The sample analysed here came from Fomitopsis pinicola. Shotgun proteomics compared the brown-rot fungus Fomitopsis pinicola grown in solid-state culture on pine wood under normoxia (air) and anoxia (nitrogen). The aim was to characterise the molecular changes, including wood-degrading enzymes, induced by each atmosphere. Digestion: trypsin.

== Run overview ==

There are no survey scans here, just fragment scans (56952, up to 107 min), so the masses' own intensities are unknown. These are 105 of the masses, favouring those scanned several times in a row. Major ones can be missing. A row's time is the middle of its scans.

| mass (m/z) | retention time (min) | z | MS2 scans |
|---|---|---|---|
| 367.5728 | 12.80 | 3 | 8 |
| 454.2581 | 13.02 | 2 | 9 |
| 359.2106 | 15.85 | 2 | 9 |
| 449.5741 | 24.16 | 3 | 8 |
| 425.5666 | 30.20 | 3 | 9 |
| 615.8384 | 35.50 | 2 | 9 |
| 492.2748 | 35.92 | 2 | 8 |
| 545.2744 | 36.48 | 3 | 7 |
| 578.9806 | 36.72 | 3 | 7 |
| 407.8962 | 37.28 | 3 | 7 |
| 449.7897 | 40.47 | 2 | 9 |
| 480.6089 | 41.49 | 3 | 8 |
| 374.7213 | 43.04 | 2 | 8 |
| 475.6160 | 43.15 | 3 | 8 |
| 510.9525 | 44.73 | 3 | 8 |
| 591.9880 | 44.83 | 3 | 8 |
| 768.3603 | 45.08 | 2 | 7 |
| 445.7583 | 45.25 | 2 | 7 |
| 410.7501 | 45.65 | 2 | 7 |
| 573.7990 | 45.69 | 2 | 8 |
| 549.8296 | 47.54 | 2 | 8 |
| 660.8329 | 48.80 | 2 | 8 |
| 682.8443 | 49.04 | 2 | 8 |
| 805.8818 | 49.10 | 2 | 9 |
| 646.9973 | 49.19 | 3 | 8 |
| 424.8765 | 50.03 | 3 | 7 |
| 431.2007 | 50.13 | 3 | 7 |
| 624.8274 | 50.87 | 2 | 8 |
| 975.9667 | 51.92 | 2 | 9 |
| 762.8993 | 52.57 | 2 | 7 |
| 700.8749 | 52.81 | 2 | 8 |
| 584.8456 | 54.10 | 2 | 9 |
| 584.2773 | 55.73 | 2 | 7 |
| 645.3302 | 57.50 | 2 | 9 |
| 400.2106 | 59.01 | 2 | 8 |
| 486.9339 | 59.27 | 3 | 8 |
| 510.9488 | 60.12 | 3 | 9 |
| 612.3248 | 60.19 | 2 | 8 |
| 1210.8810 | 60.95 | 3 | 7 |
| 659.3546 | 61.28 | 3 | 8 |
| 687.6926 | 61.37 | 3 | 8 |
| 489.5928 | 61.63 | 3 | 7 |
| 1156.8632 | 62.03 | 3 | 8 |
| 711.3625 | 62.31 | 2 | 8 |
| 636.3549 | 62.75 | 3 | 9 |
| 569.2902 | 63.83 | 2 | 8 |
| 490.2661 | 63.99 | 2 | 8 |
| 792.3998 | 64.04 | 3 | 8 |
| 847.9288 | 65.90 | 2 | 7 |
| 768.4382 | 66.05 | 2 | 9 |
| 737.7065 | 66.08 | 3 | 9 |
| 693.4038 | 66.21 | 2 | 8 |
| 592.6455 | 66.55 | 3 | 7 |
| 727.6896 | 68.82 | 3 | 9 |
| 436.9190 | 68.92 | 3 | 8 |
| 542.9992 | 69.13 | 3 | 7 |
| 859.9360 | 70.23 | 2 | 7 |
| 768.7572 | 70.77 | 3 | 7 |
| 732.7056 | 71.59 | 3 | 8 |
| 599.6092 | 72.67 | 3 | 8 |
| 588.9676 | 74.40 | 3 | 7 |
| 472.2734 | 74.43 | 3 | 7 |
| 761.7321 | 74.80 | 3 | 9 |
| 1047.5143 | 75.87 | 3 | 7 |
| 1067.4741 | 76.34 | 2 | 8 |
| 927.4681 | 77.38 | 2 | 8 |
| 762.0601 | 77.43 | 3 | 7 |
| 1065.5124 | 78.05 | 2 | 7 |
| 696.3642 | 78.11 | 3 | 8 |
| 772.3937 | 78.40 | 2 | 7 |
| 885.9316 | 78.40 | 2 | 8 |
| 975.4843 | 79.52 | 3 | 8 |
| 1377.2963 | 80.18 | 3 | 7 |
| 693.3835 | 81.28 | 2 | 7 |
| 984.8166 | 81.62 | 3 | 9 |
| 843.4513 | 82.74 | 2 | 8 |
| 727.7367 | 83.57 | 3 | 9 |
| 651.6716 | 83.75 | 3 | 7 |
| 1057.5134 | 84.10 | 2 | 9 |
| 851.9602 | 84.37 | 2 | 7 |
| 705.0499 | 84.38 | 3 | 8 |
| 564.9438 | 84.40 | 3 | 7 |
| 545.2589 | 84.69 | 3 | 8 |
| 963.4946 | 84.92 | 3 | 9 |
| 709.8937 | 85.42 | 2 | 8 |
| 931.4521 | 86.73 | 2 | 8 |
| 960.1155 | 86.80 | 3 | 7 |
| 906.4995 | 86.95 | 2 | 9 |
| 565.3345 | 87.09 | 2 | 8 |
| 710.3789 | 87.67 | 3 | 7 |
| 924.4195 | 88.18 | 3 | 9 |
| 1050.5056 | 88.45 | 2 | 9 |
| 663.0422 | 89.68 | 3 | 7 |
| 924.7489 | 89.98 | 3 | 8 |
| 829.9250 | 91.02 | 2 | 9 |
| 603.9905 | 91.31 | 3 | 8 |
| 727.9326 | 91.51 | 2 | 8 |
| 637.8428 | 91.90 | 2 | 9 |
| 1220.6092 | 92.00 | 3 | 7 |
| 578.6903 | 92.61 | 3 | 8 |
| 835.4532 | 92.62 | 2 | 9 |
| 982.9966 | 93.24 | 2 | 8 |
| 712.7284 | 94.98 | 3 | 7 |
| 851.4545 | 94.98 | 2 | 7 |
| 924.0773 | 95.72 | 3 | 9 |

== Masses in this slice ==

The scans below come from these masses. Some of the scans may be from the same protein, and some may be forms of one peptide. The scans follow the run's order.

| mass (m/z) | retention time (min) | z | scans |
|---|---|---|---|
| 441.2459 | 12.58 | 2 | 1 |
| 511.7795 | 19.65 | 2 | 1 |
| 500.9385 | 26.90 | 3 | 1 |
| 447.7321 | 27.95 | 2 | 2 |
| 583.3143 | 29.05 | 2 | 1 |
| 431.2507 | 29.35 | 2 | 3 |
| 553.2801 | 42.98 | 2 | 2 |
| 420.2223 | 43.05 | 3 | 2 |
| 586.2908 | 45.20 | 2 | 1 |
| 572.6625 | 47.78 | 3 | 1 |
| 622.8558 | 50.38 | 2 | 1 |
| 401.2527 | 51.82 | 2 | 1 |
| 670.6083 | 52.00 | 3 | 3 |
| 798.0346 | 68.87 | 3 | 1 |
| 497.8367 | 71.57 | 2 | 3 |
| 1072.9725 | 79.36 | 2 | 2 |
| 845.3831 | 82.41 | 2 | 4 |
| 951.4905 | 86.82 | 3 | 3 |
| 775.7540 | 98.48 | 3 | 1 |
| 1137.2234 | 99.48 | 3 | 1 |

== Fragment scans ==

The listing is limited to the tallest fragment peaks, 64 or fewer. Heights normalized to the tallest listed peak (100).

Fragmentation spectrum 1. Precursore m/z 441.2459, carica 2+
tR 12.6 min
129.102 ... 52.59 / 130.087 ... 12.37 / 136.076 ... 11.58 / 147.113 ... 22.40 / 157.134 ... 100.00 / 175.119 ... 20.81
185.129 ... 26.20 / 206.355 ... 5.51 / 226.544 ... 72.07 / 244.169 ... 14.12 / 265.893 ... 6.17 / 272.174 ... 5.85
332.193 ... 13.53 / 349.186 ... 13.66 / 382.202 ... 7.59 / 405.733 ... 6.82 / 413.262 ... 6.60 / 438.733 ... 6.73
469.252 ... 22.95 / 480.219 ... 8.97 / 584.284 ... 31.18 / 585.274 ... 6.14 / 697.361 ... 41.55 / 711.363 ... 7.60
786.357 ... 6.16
Fragment annotation: y1 +K at 147.113; y3 +NA at 332.193; y4 +H at 469.252; y5 +D at 584.284; y6 +L at 697.361; y6++ at 349.186; y7++ +L at 405.733; b2 +AL at 185.129; y1-H2O at 129.102; y1-NH3 at 130.087; a2 at 157.134; int(LDHN) at 480.219
Peptide call: ALLDHNAK
Posterior probability: 0.99

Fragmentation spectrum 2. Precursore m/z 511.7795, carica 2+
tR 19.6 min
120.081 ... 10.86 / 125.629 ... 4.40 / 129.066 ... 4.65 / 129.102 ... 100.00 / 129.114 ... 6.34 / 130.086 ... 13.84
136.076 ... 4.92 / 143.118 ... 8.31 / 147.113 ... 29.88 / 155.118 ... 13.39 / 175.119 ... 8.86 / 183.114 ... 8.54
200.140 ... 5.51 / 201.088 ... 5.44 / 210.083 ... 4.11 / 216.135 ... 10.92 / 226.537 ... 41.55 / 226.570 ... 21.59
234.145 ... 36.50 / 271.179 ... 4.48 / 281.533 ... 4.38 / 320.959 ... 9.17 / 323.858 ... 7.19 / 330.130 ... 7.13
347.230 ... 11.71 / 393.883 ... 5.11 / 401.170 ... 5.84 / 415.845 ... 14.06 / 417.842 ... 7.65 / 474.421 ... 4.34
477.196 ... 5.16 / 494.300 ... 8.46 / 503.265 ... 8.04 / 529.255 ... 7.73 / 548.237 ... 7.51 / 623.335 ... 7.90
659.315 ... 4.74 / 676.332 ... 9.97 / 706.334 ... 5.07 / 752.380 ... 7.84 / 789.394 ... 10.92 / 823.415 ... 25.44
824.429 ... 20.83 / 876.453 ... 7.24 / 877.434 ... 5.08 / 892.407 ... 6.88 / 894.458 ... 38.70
Fragment annotation: y1 +K at 147.113; y2 +S at 234.145; y3 +L at 347.230; y4 +F at 494.300; y5 +E at 623.335; y6 +E at 752.380; y7 +A at 823.415; y8 +A at 894.458; b2 +KA at 200.140; b3 +A at 271.179; b5 +EE at 529.255; b6 +F at 676.332; b8 +LS at 876.453; y1-H2O at 129.102; y1-NH3 at 130.086; y2-H2O at 216.135; y8-NH3 at 877.434; b2-NH3 at 183.114; b6-NH3 at 659.315; parent-NH3++ at 503.265; int(AE) at 201.088; int(AEE) at 330.130; int(AAEE) at 401.170; int(AEEF) at 477.196; immonium F at 120.081
Peptide call: KAAEEFLSK
Posterior probability: 0.99

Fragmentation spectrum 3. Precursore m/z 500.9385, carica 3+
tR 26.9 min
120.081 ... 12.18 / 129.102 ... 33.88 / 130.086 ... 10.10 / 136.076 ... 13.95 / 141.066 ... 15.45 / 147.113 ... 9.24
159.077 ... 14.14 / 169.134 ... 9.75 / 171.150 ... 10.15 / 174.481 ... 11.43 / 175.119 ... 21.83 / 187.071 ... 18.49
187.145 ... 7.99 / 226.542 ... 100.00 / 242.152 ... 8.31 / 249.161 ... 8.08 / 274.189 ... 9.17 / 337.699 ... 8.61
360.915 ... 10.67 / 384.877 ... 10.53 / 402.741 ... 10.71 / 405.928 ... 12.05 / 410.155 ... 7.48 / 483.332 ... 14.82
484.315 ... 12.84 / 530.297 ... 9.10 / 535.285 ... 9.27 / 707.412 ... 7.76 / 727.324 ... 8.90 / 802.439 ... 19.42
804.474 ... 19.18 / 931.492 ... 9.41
Fragment annotation: y1 +K at 147.113; y7 at 802.439; y8 +E at 931.492; y9++ +K at 530.297; b2 +AD at 187.071; y1-H2O at 129.102; y1-NH3 at 130.086; a2 at 159.077
Peptide call: ADAAIKELQQQTGK
Posterior probability: 0.90

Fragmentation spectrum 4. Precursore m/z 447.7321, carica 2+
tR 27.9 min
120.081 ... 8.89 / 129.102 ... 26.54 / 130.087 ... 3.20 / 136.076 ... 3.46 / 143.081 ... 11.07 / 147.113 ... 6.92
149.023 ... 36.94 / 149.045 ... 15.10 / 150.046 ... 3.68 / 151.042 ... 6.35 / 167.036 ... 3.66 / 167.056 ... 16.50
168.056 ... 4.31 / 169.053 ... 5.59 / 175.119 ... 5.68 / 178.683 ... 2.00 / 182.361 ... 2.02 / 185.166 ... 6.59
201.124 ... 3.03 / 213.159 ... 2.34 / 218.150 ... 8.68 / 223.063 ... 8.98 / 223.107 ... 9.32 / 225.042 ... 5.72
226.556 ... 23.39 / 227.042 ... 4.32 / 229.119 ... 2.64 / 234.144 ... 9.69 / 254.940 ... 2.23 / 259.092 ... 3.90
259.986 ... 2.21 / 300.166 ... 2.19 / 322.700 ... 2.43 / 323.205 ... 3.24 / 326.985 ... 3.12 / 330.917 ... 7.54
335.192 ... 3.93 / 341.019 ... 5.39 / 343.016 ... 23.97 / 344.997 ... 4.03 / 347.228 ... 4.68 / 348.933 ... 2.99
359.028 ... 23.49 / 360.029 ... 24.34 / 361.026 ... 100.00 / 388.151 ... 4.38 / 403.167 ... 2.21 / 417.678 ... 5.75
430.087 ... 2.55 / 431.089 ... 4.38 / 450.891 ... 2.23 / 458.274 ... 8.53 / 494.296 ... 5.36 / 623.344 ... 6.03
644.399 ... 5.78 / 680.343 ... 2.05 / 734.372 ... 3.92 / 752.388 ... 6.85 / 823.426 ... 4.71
Compared with scan 2, the neutral mass is about 128.09 Da lighter. Recurring here: that scan's y1, y2, y3, y4, y5, y6 and y7. Shifted by that mass: scan 2's b3 to 143.081 (b2 here).
Fragment annotation: y1 +K at 147.113; y2 +S at 234.144; y3 +L at 347.228; y4 +F at 494.296; y5 +E at 623.344; y6 +E at 752.388; y7 +A at 823.426; b2 +AA at 143.081; y1-H2O at 129.102; y1-NH3 at 130.087; y6-H2O at 734.372; immonium F at 120.081
Peptide call: AAEEFLSK
Posterior probability: 0.90

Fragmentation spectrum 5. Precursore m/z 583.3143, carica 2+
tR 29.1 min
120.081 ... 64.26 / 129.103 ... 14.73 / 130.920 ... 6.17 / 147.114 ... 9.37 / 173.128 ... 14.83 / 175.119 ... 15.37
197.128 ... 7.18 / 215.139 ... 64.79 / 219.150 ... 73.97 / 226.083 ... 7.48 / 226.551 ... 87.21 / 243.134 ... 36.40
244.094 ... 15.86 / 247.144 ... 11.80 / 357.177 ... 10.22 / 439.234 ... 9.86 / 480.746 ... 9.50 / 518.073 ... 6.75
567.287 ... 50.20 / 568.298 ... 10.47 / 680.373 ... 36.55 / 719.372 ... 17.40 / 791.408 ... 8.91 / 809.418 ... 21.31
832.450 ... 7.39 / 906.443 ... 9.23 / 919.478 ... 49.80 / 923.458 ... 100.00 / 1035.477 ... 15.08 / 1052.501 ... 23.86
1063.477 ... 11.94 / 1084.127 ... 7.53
Fragment annotation: y1 +K at 147.114; y7 at 719.372; y8 +L at 832.450; y9 +S at 919.478; b2 +FV at 247.144; y1-H2O at 129.103; a2 at 219.150; immonium F at 120.081
Peptide call: FVSLNQSAATK
Posterior probability: 0.85
Other candidates: anything else - 0.15

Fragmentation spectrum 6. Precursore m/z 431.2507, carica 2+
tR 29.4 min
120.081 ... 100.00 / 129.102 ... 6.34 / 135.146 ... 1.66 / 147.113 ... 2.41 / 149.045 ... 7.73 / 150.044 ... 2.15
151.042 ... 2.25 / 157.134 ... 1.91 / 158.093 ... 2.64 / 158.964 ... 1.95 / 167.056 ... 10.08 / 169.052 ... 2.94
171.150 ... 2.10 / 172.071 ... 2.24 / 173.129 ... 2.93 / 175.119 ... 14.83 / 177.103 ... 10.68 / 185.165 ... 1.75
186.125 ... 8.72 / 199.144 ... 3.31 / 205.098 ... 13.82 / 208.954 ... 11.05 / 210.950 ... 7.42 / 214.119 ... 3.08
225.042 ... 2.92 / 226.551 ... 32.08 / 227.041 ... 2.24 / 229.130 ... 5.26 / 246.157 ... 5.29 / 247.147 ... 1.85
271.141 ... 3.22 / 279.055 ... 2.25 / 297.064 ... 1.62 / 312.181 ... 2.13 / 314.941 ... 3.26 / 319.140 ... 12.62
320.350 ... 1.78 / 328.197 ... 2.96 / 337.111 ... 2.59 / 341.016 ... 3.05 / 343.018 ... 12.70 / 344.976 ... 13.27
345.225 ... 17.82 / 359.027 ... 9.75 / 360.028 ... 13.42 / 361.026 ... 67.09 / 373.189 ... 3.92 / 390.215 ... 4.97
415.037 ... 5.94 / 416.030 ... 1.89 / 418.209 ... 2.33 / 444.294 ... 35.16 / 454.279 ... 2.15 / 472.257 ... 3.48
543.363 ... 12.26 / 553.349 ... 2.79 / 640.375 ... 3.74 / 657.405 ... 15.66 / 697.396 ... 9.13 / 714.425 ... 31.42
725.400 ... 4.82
Fragment annotation: y1 +R at 175.119; y2 +A at 246.157; y3 +V at 345.225; y4 +V at 444.294; y5 +V at 543.363; y6 +N at 657.405; y7 +G at 714.425; b2 +FG at 205.098; b3 +N at 319.140; b4 +V at 418.209; y1-NH3 at 158.093; y2-NH3 at 229.130; y3-NH3 at 328.197; y6-NH3 at 640.375; y7-NH3 at 697.396; a2 at 177.103; a4 at 390.215; int(VV-CO) at 171.150; int(GN) at 172.071; int(NV-CO) at 186.125; int(VV) at 199.144; int(NV) at 214.119; int(GNV) at 271.141; immonium F at 120.081
Peptide call: FGNVVVAR
Posterior probability: 0.99

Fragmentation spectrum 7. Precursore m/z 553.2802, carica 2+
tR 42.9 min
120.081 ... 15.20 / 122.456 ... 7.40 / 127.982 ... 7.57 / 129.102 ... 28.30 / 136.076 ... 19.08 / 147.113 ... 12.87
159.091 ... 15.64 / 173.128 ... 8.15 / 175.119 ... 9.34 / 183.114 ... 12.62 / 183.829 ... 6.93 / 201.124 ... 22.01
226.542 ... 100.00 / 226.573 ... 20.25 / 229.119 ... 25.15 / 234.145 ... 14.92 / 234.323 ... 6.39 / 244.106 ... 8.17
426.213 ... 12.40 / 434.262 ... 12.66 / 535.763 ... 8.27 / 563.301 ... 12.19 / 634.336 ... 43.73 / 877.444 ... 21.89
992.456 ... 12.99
Fragment annotation: y1 +K at 147.113; y2 +S at 234.145; y4 +TV at 434.262; y5 +E at 563.301; y6 +A at 634.336; y8 +GW at 877.444; y9 +D at 992.456; b2 +LD at 229.119; y1-H2O at 129.102; a2 at 201.124; int(GW) at 244.106; immonium W at 159.091
Peptide call: LDGWAETVSK
Posterior probability: 0.99

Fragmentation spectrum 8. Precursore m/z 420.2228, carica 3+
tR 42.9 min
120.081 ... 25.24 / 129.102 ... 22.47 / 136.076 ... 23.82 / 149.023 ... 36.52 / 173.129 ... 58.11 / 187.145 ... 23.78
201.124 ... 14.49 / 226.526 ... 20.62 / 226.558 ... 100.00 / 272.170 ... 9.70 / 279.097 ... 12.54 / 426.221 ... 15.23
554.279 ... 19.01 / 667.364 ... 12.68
Fragment annotation: y4 at 426.221; y5 +Q at 554.279; y6 +I at 667.364; b2 +TV at 201.124; a2 at 173.129; immonium Y at 136.076
Peptide call: TVYDLIQGHGR
Posterior probability: 0.90

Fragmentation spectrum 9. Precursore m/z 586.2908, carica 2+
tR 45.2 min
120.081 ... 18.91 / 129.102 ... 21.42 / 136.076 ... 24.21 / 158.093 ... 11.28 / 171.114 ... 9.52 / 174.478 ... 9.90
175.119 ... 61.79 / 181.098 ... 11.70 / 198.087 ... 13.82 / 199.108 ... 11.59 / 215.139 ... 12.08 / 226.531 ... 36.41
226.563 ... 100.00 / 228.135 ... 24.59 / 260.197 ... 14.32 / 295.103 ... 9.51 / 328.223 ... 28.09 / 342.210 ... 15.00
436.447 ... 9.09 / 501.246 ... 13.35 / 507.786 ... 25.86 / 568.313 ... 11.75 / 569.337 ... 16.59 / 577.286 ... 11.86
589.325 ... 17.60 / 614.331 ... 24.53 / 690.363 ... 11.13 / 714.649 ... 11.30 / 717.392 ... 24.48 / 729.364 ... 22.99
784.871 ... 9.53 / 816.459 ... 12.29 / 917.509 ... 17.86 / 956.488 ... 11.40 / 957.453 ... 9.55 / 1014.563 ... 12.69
Fragment annotation: y1 +R at 175.119; y3 +YY at 501.246; y4 +L at 614.331; y5 +D at 729.364; y7 +NL at 956.488; y1-NH3 at 158.093; b2-H2O at 198.087; parent-H2O++ at 577.286; immonium Y at 136.076
Peptide call: QSNLDLYYR
Posterior probability: 0.99
Probably co-isolated: SAPTVQSLVDR [z=2] - y6 at 717.392; y7 at 816.459; y8 at 917.509; y9 at 1014.563

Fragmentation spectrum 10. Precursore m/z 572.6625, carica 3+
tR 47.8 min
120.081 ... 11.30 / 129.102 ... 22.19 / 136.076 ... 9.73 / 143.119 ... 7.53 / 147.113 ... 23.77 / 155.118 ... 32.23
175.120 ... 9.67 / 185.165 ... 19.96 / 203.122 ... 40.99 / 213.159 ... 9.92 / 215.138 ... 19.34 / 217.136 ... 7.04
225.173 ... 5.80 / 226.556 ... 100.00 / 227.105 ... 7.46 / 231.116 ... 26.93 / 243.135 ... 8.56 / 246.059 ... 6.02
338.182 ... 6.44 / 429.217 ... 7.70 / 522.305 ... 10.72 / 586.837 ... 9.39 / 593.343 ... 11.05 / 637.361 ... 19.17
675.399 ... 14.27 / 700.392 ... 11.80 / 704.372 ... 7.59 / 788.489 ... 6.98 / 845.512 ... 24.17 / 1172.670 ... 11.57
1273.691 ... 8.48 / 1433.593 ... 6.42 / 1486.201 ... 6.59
Fragment annotation: y1 +K at 147.113; y6 at 675.399; y7 +I at 788.489; y8 +G at 845.512; y12 at 1172.670; y12++ at 586.837; y13++ +T at 637.361; b2 +VM at 231.116; y1-H2O at 129.102; a2 at 203.122
Peptide call: VMIVTGGNVGIGKETIK
Posterior probability: 0.90

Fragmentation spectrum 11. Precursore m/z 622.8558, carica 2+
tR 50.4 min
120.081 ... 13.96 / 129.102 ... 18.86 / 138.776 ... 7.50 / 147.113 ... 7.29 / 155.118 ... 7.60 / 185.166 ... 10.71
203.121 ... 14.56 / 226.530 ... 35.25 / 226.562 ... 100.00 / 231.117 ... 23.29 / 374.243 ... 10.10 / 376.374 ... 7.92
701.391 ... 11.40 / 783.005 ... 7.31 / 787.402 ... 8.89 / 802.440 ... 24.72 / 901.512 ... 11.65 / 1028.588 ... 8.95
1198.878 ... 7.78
Against scan 10, the neutral mass is about 471.27 Da lighter. The peaks in common include that scan's b2 and y1. Moved by the same mass: scan 10's y8 to 374.243 (y4 here), y12 to 701.391 (y8 here).
Fragment annotation: y1 +K at 147.113; y4 +GIG at 374.243; y8 at 701.391; y9 +T at 802.440; y10 +V at 901.512; b2 +VM at 231.117; y1-H2O at 129.102; a2 at 203.121
Peptide call: VMIVTGGNVGIGK
Posterior probability: 0.99

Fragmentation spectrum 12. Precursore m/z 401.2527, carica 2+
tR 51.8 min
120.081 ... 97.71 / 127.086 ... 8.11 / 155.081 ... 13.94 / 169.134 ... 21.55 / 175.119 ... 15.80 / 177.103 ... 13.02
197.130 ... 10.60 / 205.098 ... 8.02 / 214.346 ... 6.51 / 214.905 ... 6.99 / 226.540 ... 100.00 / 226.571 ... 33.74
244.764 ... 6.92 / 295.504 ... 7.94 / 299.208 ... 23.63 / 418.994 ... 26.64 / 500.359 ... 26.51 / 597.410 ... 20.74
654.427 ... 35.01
Fragment annotation: y1 +R at 175.119; y4 +VLI at 500.359; y5 +P at 597.410; y5++ at 299.208; y6 +G at 654.427; b2 +FG at 205.098; a2 at 177.103; int(GP-CO) at 127.086; int(GP) at 155.081; int(PV-CO) at 169.134; int(PV) at 197.130; immonium F at 120.081
Peptide call: FGPVLIR
Posterior probability: 0.98

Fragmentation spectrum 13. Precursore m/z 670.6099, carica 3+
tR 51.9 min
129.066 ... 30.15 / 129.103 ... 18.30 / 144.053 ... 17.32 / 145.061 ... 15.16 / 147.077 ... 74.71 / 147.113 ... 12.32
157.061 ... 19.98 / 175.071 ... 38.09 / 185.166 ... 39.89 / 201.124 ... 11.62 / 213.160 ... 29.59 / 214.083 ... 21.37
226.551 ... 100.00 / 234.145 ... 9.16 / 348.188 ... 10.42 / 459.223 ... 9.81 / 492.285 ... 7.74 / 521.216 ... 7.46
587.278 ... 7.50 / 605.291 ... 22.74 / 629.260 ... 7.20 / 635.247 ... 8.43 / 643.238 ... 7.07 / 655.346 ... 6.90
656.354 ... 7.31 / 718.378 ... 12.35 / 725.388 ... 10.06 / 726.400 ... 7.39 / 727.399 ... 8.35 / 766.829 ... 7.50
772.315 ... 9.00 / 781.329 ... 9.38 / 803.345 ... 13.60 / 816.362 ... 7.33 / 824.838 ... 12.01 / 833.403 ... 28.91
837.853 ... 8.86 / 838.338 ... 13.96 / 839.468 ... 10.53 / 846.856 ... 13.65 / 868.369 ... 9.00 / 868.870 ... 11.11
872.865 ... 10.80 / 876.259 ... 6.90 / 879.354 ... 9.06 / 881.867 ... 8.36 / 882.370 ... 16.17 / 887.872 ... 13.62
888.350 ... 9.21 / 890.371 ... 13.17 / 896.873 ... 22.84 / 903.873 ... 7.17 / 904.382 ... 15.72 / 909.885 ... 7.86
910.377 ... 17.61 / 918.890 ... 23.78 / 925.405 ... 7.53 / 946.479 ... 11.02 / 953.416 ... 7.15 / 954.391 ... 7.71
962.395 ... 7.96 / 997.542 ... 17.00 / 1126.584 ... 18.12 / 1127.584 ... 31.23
Fragment annotation: nothing assigned
Peptide call: not identified

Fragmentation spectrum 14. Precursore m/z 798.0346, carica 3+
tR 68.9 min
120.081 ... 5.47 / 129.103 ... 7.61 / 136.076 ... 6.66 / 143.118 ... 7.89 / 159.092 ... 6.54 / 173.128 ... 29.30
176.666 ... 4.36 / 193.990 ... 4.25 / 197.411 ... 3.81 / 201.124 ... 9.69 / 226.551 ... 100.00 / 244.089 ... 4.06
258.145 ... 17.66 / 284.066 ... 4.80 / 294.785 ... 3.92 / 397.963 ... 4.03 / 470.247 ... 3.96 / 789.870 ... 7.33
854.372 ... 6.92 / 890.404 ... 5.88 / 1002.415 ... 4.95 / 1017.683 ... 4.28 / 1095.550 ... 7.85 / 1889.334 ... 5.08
Fragment annotation: y14++ at 854.372; b2 +SL at 201.124; b3 +G at 258.145; y1-H2O at 129.103; y17-H2O++ at 1002.415; a2 at 173.128; immonium Y at 136.076; immonium W at 159.092
Peptide call: SLGLQDAGYTHVNLDDC(cam)WAEK
Posterior probability: 0.60
Other candidates: anything else - 0.40

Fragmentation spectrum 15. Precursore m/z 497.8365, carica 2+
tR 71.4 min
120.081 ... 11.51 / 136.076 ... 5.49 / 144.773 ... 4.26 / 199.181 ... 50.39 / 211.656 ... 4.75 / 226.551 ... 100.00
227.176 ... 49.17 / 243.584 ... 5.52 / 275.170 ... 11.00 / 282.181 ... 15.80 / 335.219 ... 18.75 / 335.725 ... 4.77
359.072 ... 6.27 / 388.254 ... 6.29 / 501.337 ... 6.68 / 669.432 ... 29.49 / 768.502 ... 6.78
Fragment annotation: y3 +AGK at 275.170; y4 +I at 388.254; y5 +L at 501.337; y7 +PA at 669.432; y7++ at 335.219; y8 +V at 768.502; b2 +LL at 227.176; a2 at 199.181; int(PAL) at 282.181
Peptide call: LLVPALIAGK
Posterior probability: 0.99

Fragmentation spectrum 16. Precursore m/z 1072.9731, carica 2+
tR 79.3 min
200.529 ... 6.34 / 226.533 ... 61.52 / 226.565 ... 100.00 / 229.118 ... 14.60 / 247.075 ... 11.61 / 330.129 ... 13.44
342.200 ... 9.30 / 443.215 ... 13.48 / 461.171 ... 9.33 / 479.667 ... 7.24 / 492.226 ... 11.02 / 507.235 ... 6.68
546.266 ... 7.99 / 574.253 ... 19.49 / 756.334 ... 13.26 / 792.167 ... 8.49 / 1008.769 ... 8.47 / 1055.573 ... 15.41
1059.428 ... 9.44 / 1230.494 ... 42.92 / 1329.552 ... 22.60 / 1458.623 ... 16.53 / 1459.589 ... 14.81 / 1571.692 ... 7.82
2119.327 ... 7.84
Fragment annotation: y4 at 492.226; y6 +TY at 756.334; y9 +GN(deam)M at 1059.428; y11 +GN at 1230.494; y12 +V at 1329.552; y13 +E at 1458.623; y14 +L at 1571.692; b2 +ID at 229.118; b4 +VD at 443.215; b5 +M at 574.253; int(DVD) at 330.129; int(LEV) at 342.200; int(DVDM) at 461.171
Peptide call: IDVDMLEVGNGN(deam)MTYDETK
Posterior probability: 0.70
Other candidates: IDVDMLEVGN(deam)GNMTYDETK - 0.20
These differ only in where the modification sits.

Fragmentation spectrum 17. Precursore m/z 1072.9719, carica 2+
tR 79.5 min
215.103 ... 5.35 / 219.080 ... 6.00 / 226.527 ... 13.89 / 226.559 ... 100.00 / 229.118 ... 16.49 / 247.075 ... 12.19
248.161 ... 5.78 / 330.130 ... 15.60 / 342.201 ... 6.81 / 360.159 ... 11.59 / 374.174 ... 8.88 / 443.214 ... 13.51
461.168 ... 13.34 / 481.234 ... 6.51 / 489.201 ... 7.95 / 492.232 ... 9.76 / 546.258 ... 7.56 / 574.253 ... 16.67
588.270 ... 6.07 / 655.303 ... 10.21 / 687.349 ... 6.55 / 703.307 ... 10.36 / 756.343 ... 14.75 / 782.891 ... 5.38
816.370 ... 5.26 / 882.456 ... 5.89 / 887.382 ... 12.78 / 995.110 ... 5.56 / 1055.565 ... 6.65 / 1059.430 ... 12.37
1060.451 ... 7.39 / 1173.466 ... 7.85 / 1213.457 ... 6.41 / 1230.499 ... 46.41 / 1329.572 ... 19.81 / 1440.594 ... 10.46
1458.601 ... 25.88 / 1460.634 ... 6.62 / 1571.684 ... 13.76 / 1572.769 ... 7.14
Fragment annotation: y2 +TK at 248.161; y4 +DE at 492.232; y5 +Y at 655.303; y6 +T at 756.343; y7 +M at 887.382; y9 +GN(deam) at 1059.430; y10 +N at 1173.466; y11 +G at 1230.499; y12 +V at 1329.572; y13 +E at 1458.601; y14 +L at 1571.684; b2 +ID at 229.118; b4 +VD at 443.214; b5 +M at 574.253; b6 +L at 687.349; b7 +E at 816.370; y11-NH3 at 1213.457; y13-H2O at 1440.594; a5 at 546.258; int(DV) at 215.103; int(DM-CO) at 219.080; int(DM) at 247.075; int(DVD) at 330.130; int(LEV) at 342.201; int(DML) at 360.159; int(MLE) at 374.174; int(DVDM) at 461.168; int(DMLE) at 489.201
Peptide call: IDVDMLEVGNGN(deam)MTYDETK
Posterior probability: 0.95

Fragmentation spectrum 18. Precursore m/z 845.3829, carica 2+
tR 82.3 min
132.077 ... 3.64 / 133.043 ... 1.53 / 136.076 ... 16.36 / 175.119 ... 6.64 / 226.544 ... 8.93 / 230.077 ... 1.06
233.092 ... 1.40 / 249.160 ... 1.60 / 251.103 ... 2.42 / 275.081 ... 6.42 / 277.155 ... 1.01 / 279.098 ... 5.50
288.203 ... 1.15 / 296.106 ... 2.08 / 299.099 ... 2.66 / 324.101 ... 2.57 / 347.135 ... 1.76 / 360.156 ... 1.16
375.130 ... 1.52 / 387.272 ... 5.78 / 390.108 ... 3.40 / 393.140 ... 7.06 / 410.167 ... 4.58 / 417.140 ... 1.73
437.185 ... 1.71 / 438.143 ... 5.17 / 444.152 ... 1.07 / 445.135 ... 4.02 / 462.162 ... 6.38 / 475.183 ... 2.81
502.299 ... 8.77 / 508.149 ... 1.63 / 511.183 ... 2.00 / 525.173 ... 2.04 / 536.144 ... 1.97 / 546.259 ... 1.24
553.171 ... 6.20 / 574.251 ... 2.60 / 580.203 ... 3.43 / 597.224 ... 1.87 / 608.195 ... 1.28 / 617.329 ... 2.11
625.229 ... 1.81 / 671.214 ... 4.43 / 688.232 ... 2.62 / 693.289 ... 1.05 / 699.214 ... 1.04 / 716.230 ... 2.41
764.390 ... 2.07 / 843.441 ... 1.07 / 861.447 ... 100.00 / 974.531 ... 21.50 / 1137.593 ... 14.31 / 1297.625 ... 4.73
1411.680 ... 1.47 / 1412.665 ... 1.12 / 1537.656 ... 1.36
Fragment annotation: y1 +R at 175.119; y2 +I at 288.203; y3 +V at 387.272; y4 +D at 502.299; y5 +D at 617.329; y6 +F at 764.390; y7 +P at 861.447; y8 +I at 974.531; y9 +Y at 1137.593; y10 +C(cam) at 1297.625; y11 +N at 1411.680; b2 +YD at 279.098; b3 +N at 393.140; b4 +C(cam) at 553.171; b5 +Y at 716.230; y7-H2O at 843.441; b3-H2O at 375.130; b4-NH3 at 536.144; b5-NH3 at 699.214; a2 at 251.103; a4 at 525.173; int(DN) at 230.077; int(YI-CO) at 249.160; int(NC(cam)) at 275.081; int(YI) at 277.155; int(C(cam)Y-CO) at 296.106; int(C(cam)Y) at 324.101; int(PFD) at 360.156; int(DNC(cam)) at 390.108; int(C(cam)YI) at 437.185; int(NC(cam)Y) at 438.143; int(PFDD) at 475.183; int(PFDDV) at 574.251; immonium C(cam) at 133.043; immonium Y at 136.076
Peptide call: YDNC(cam)YIPFDDVIR
Posterior probability: 0.99

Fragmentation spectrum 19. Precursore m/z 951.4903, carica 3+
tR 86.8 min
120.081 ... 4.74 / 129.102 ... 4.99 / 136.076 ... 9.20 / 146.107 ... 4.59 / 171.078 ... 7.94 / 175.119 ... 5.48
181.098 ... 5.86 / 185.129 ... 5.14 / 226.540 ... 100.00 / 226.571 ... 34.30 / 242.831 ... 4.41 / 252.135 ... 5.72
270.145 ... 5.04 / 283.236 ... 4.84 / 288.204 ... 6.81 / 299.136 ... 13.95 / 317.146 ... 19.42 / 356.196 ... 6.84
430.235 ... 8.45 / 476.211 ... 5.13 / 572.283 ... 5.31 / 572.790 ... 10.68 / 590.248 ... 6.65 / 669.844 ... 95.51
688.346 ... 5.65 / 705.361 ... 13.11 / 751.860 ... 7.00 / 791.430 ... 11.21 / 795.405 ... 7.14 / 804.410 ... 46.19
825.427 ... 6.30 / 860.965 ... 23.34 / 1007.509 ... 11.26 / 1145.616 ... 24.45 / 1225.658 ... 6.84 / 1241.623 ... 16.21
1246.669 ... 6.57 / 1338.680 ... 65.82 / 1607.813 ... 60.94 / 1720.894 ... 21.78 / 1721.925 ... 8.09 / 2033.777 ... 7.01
Fragment annotation: y1 +R at 175.119; y2 +L at 288.204; y7 at 791.430; y9 +SE at 1007.509; y10++ +H at 572.790; y11 +P at 1241.623; y12 +P at 1338.680; y12++ at 669.844; y13++ +A at 705.361; y15 +PT at 1607.813; y15++ at 804.410; y16 +L at 1720.894; y16++ at 860.965; b3 +TSQ at 317.146; b4 +L at 430.235; y15-H2O++ at 795.405; b2-H2O at 171.078; b3-H2O at 299.136; int(AI) at 185.129; int(PTA-H2O) at 252.135; int(PTA) at 270.145; int(QEFA) at 476.211; immonium F at 120.081
Peptide call: TSQLNQEFAILPTAPPHSEGGIFELR
Posterior probability: 0.90

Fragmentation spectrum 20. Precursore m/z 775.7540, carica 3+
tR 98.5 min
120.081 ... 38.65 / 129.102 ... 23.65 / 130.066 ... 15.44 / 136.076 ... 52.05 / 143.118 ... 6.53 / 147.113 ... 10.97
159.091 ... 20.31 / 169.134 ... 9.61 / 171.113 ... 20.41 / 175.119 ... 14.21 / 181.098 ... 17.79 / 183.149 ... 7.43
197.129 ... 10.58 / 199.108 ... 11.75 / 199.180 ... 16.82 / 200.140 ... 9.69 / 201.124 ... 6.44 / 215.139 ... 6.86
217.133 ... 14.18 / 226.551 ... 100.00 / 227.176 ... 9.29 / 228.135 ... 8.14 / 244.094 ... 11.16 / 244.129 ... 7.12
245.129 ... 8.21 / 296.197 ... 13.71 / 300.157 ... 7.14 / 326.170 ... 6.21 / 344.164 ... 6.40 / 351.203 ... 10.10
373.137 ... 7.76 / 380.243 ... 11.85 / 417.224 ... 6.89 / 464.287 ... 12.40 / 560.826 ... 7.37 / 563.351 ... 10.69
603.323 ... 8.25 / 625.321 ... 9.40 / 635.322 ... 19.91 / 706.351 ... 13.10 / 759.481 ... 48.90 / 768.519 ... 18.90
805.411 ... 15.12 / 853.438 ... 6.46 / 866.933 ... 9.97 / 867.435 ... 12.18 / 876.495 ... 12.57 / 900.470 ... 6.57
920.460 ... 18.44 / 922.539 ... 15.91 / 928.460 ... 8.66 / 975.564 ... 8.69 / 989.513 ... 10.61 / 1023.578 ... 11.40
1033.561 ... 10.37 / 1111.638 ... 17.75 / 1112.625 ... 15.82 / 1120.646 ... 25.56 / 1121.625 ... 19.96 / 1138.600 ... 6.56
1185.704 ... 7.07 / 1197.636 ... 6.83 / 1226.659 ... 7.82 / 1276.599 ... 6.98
Fragment annotation: y1 +R at 175.119; y8 at 876.495; y9 +V at 975.564; y11 +PI at 1185.704; b2 +NE at 244.094; b3 +E at 373.137; y4-NH3++ at 245.129; immonium F at 120.081
Peptide call: NEEILAINQDPIVGLSISPFR
Posterior probability: 0.90

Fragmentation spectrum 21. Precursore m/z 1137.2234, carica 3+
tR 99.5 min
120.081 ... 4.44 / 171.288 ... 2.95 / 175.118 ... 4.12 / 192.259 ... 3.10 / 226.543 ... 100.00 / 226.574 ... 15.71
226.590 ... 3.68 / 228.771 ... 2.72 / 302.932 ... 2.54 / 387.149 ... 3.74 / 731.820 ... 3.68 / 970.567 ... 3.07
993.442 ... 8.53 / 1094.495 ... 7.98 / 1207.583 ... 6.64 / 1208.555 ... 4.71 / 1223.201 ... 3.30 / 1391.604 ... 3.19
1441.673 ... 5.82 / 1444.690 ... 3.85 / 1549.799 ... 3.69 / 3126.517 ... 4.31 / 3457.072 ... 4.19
Fragment annotation: y1 +R at 175.118; y8 at 993.442; y9 +T at 1094.495; y10 +I at 1207.583; y12 +SF at 1441.673; b4 at 387.149; immonium F at 120.081
Peptide call: VDGDITADWASIAEIINLASFITGYTNYYGR
Posterior probability: 0.60
Other candidates: anything else - 0.40

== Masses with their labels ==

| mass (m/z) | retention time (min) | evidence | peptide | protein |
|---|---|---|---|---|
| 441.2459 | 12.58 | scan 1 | ALLDHNAK | NAD-binding protein (S8FDM6) |
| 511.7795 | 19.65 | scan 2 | KAAEEFLSK | NAD-binding protein (S8FDM6) |
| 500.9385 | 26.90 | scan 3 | ADAAIKELQQQTGK | NAD-binding protein (S8FDM6) |
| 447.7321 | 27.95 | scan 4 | AAEEFLSK | NAD-binding protein (S8FDM6) |
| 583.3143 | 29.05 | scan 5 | FVSLNQSAATK | Guanine nucleotide-binding protein subunit alpha (S8FUA4) |
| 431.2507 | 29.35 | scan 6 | FGNVVVAR | NAD-binding protein (S8FDM6) |
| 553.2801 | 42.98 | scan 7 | LDGWAETVSK | NIPSNAP domain-containing protein (S8EGZ4) |
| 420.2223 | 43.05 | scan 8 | TVYDLIQGHGR | Pep3/Vps18/deep orange domain-containing protein (S8EKX3) |
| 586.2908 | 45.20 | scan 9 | QSNLDLYYR | Pep3/Vps18/deep orange domain-containing protein (S8EKX3) |
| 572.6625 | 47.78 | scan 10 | VMIVTGGNVGIGKETIK | NAD-binding protein (S8FDM6) |
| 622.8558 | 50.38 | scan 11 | VMIVTGGNVGIGK | NAD-binding protein (S8FDM6) |
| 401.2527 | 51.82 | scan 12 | FGPVLIR | Pep3/Vps18/deep orange domain-containing protein (S8EKX3) |
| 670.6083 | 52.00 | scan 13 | unlabelled | - |
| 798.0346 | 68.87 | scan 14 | SLGLQDAGYTHVNLDDC(cam)WAEK (uncertain) | Alpha-galactosidase (S8EGN5), if the peptide is right |
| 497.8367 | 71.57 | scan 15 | LLVPALIAGK | NAD-binding protein (S8FDM6) |
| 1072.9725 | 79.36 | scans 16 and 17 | IDVDMLEVGNGN(deam)MTYDETK | Alpha-galactosidase (S8EGN5) |
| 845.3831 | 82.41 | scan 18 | YDNC(cam)YIPFDDVIR | Alpha-galactosidase (S8EGN5) |
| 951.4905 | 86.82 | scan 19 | TSQLNQEFAILPTAPPHSEGGIFELR | NIPSNAP domain-containing protein (S8EGZ4) |
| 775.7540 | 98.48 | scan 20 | NEEILAINQDPIVGLSISPFR | Alpha-galactosidase (S8EGN5) |
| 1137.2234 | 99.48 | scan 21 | VDGDITADWASIAEIINLASFITGYTNYYGR (uncertain) | Alpha-galactosidase (S8EGN5), if the peptide is right |

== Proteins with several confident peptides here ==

- Scans 1, 2, 3, 4, 6, 10, 11 and 15: 8 peptides of NAD-binding protein (FOMPIDRAFT_75701, S8FDM6, Fomitopsis schrenkii). These scans cover residues 30-54, 65-78, 95-103, 146-155 and 203-210 of its 311 residues.
- Scans 7 and 19: 2 peptides of NIPSNAP domain-containing protein (FOMPIDRAFT_1022459, S8EGZ4, Fomitopsis schrenkii). These scans cover residues 147-172 and 237-246 of its 268 residues.
- Scans 8, 9 and 12: 3 peptides of Pep3/Vps18/deep orange domain-containing protein (FOMPIDRAFT_1058332, S8EKX3, Fomitopsis schrenkii). These scans cover residues 569-579 and 616-631 of its 1087 residues.
- Scans 16, 17, 18 and 20: 3 peptides of Alpha-galactosidase (FOMPIDRAFT_88957, S8EGN5, Fomitopsis schrenkii). These scans cover residues 127-139, 221-239 and 271-291 of its 407 residues. Scans 14 and 21 may belong here too.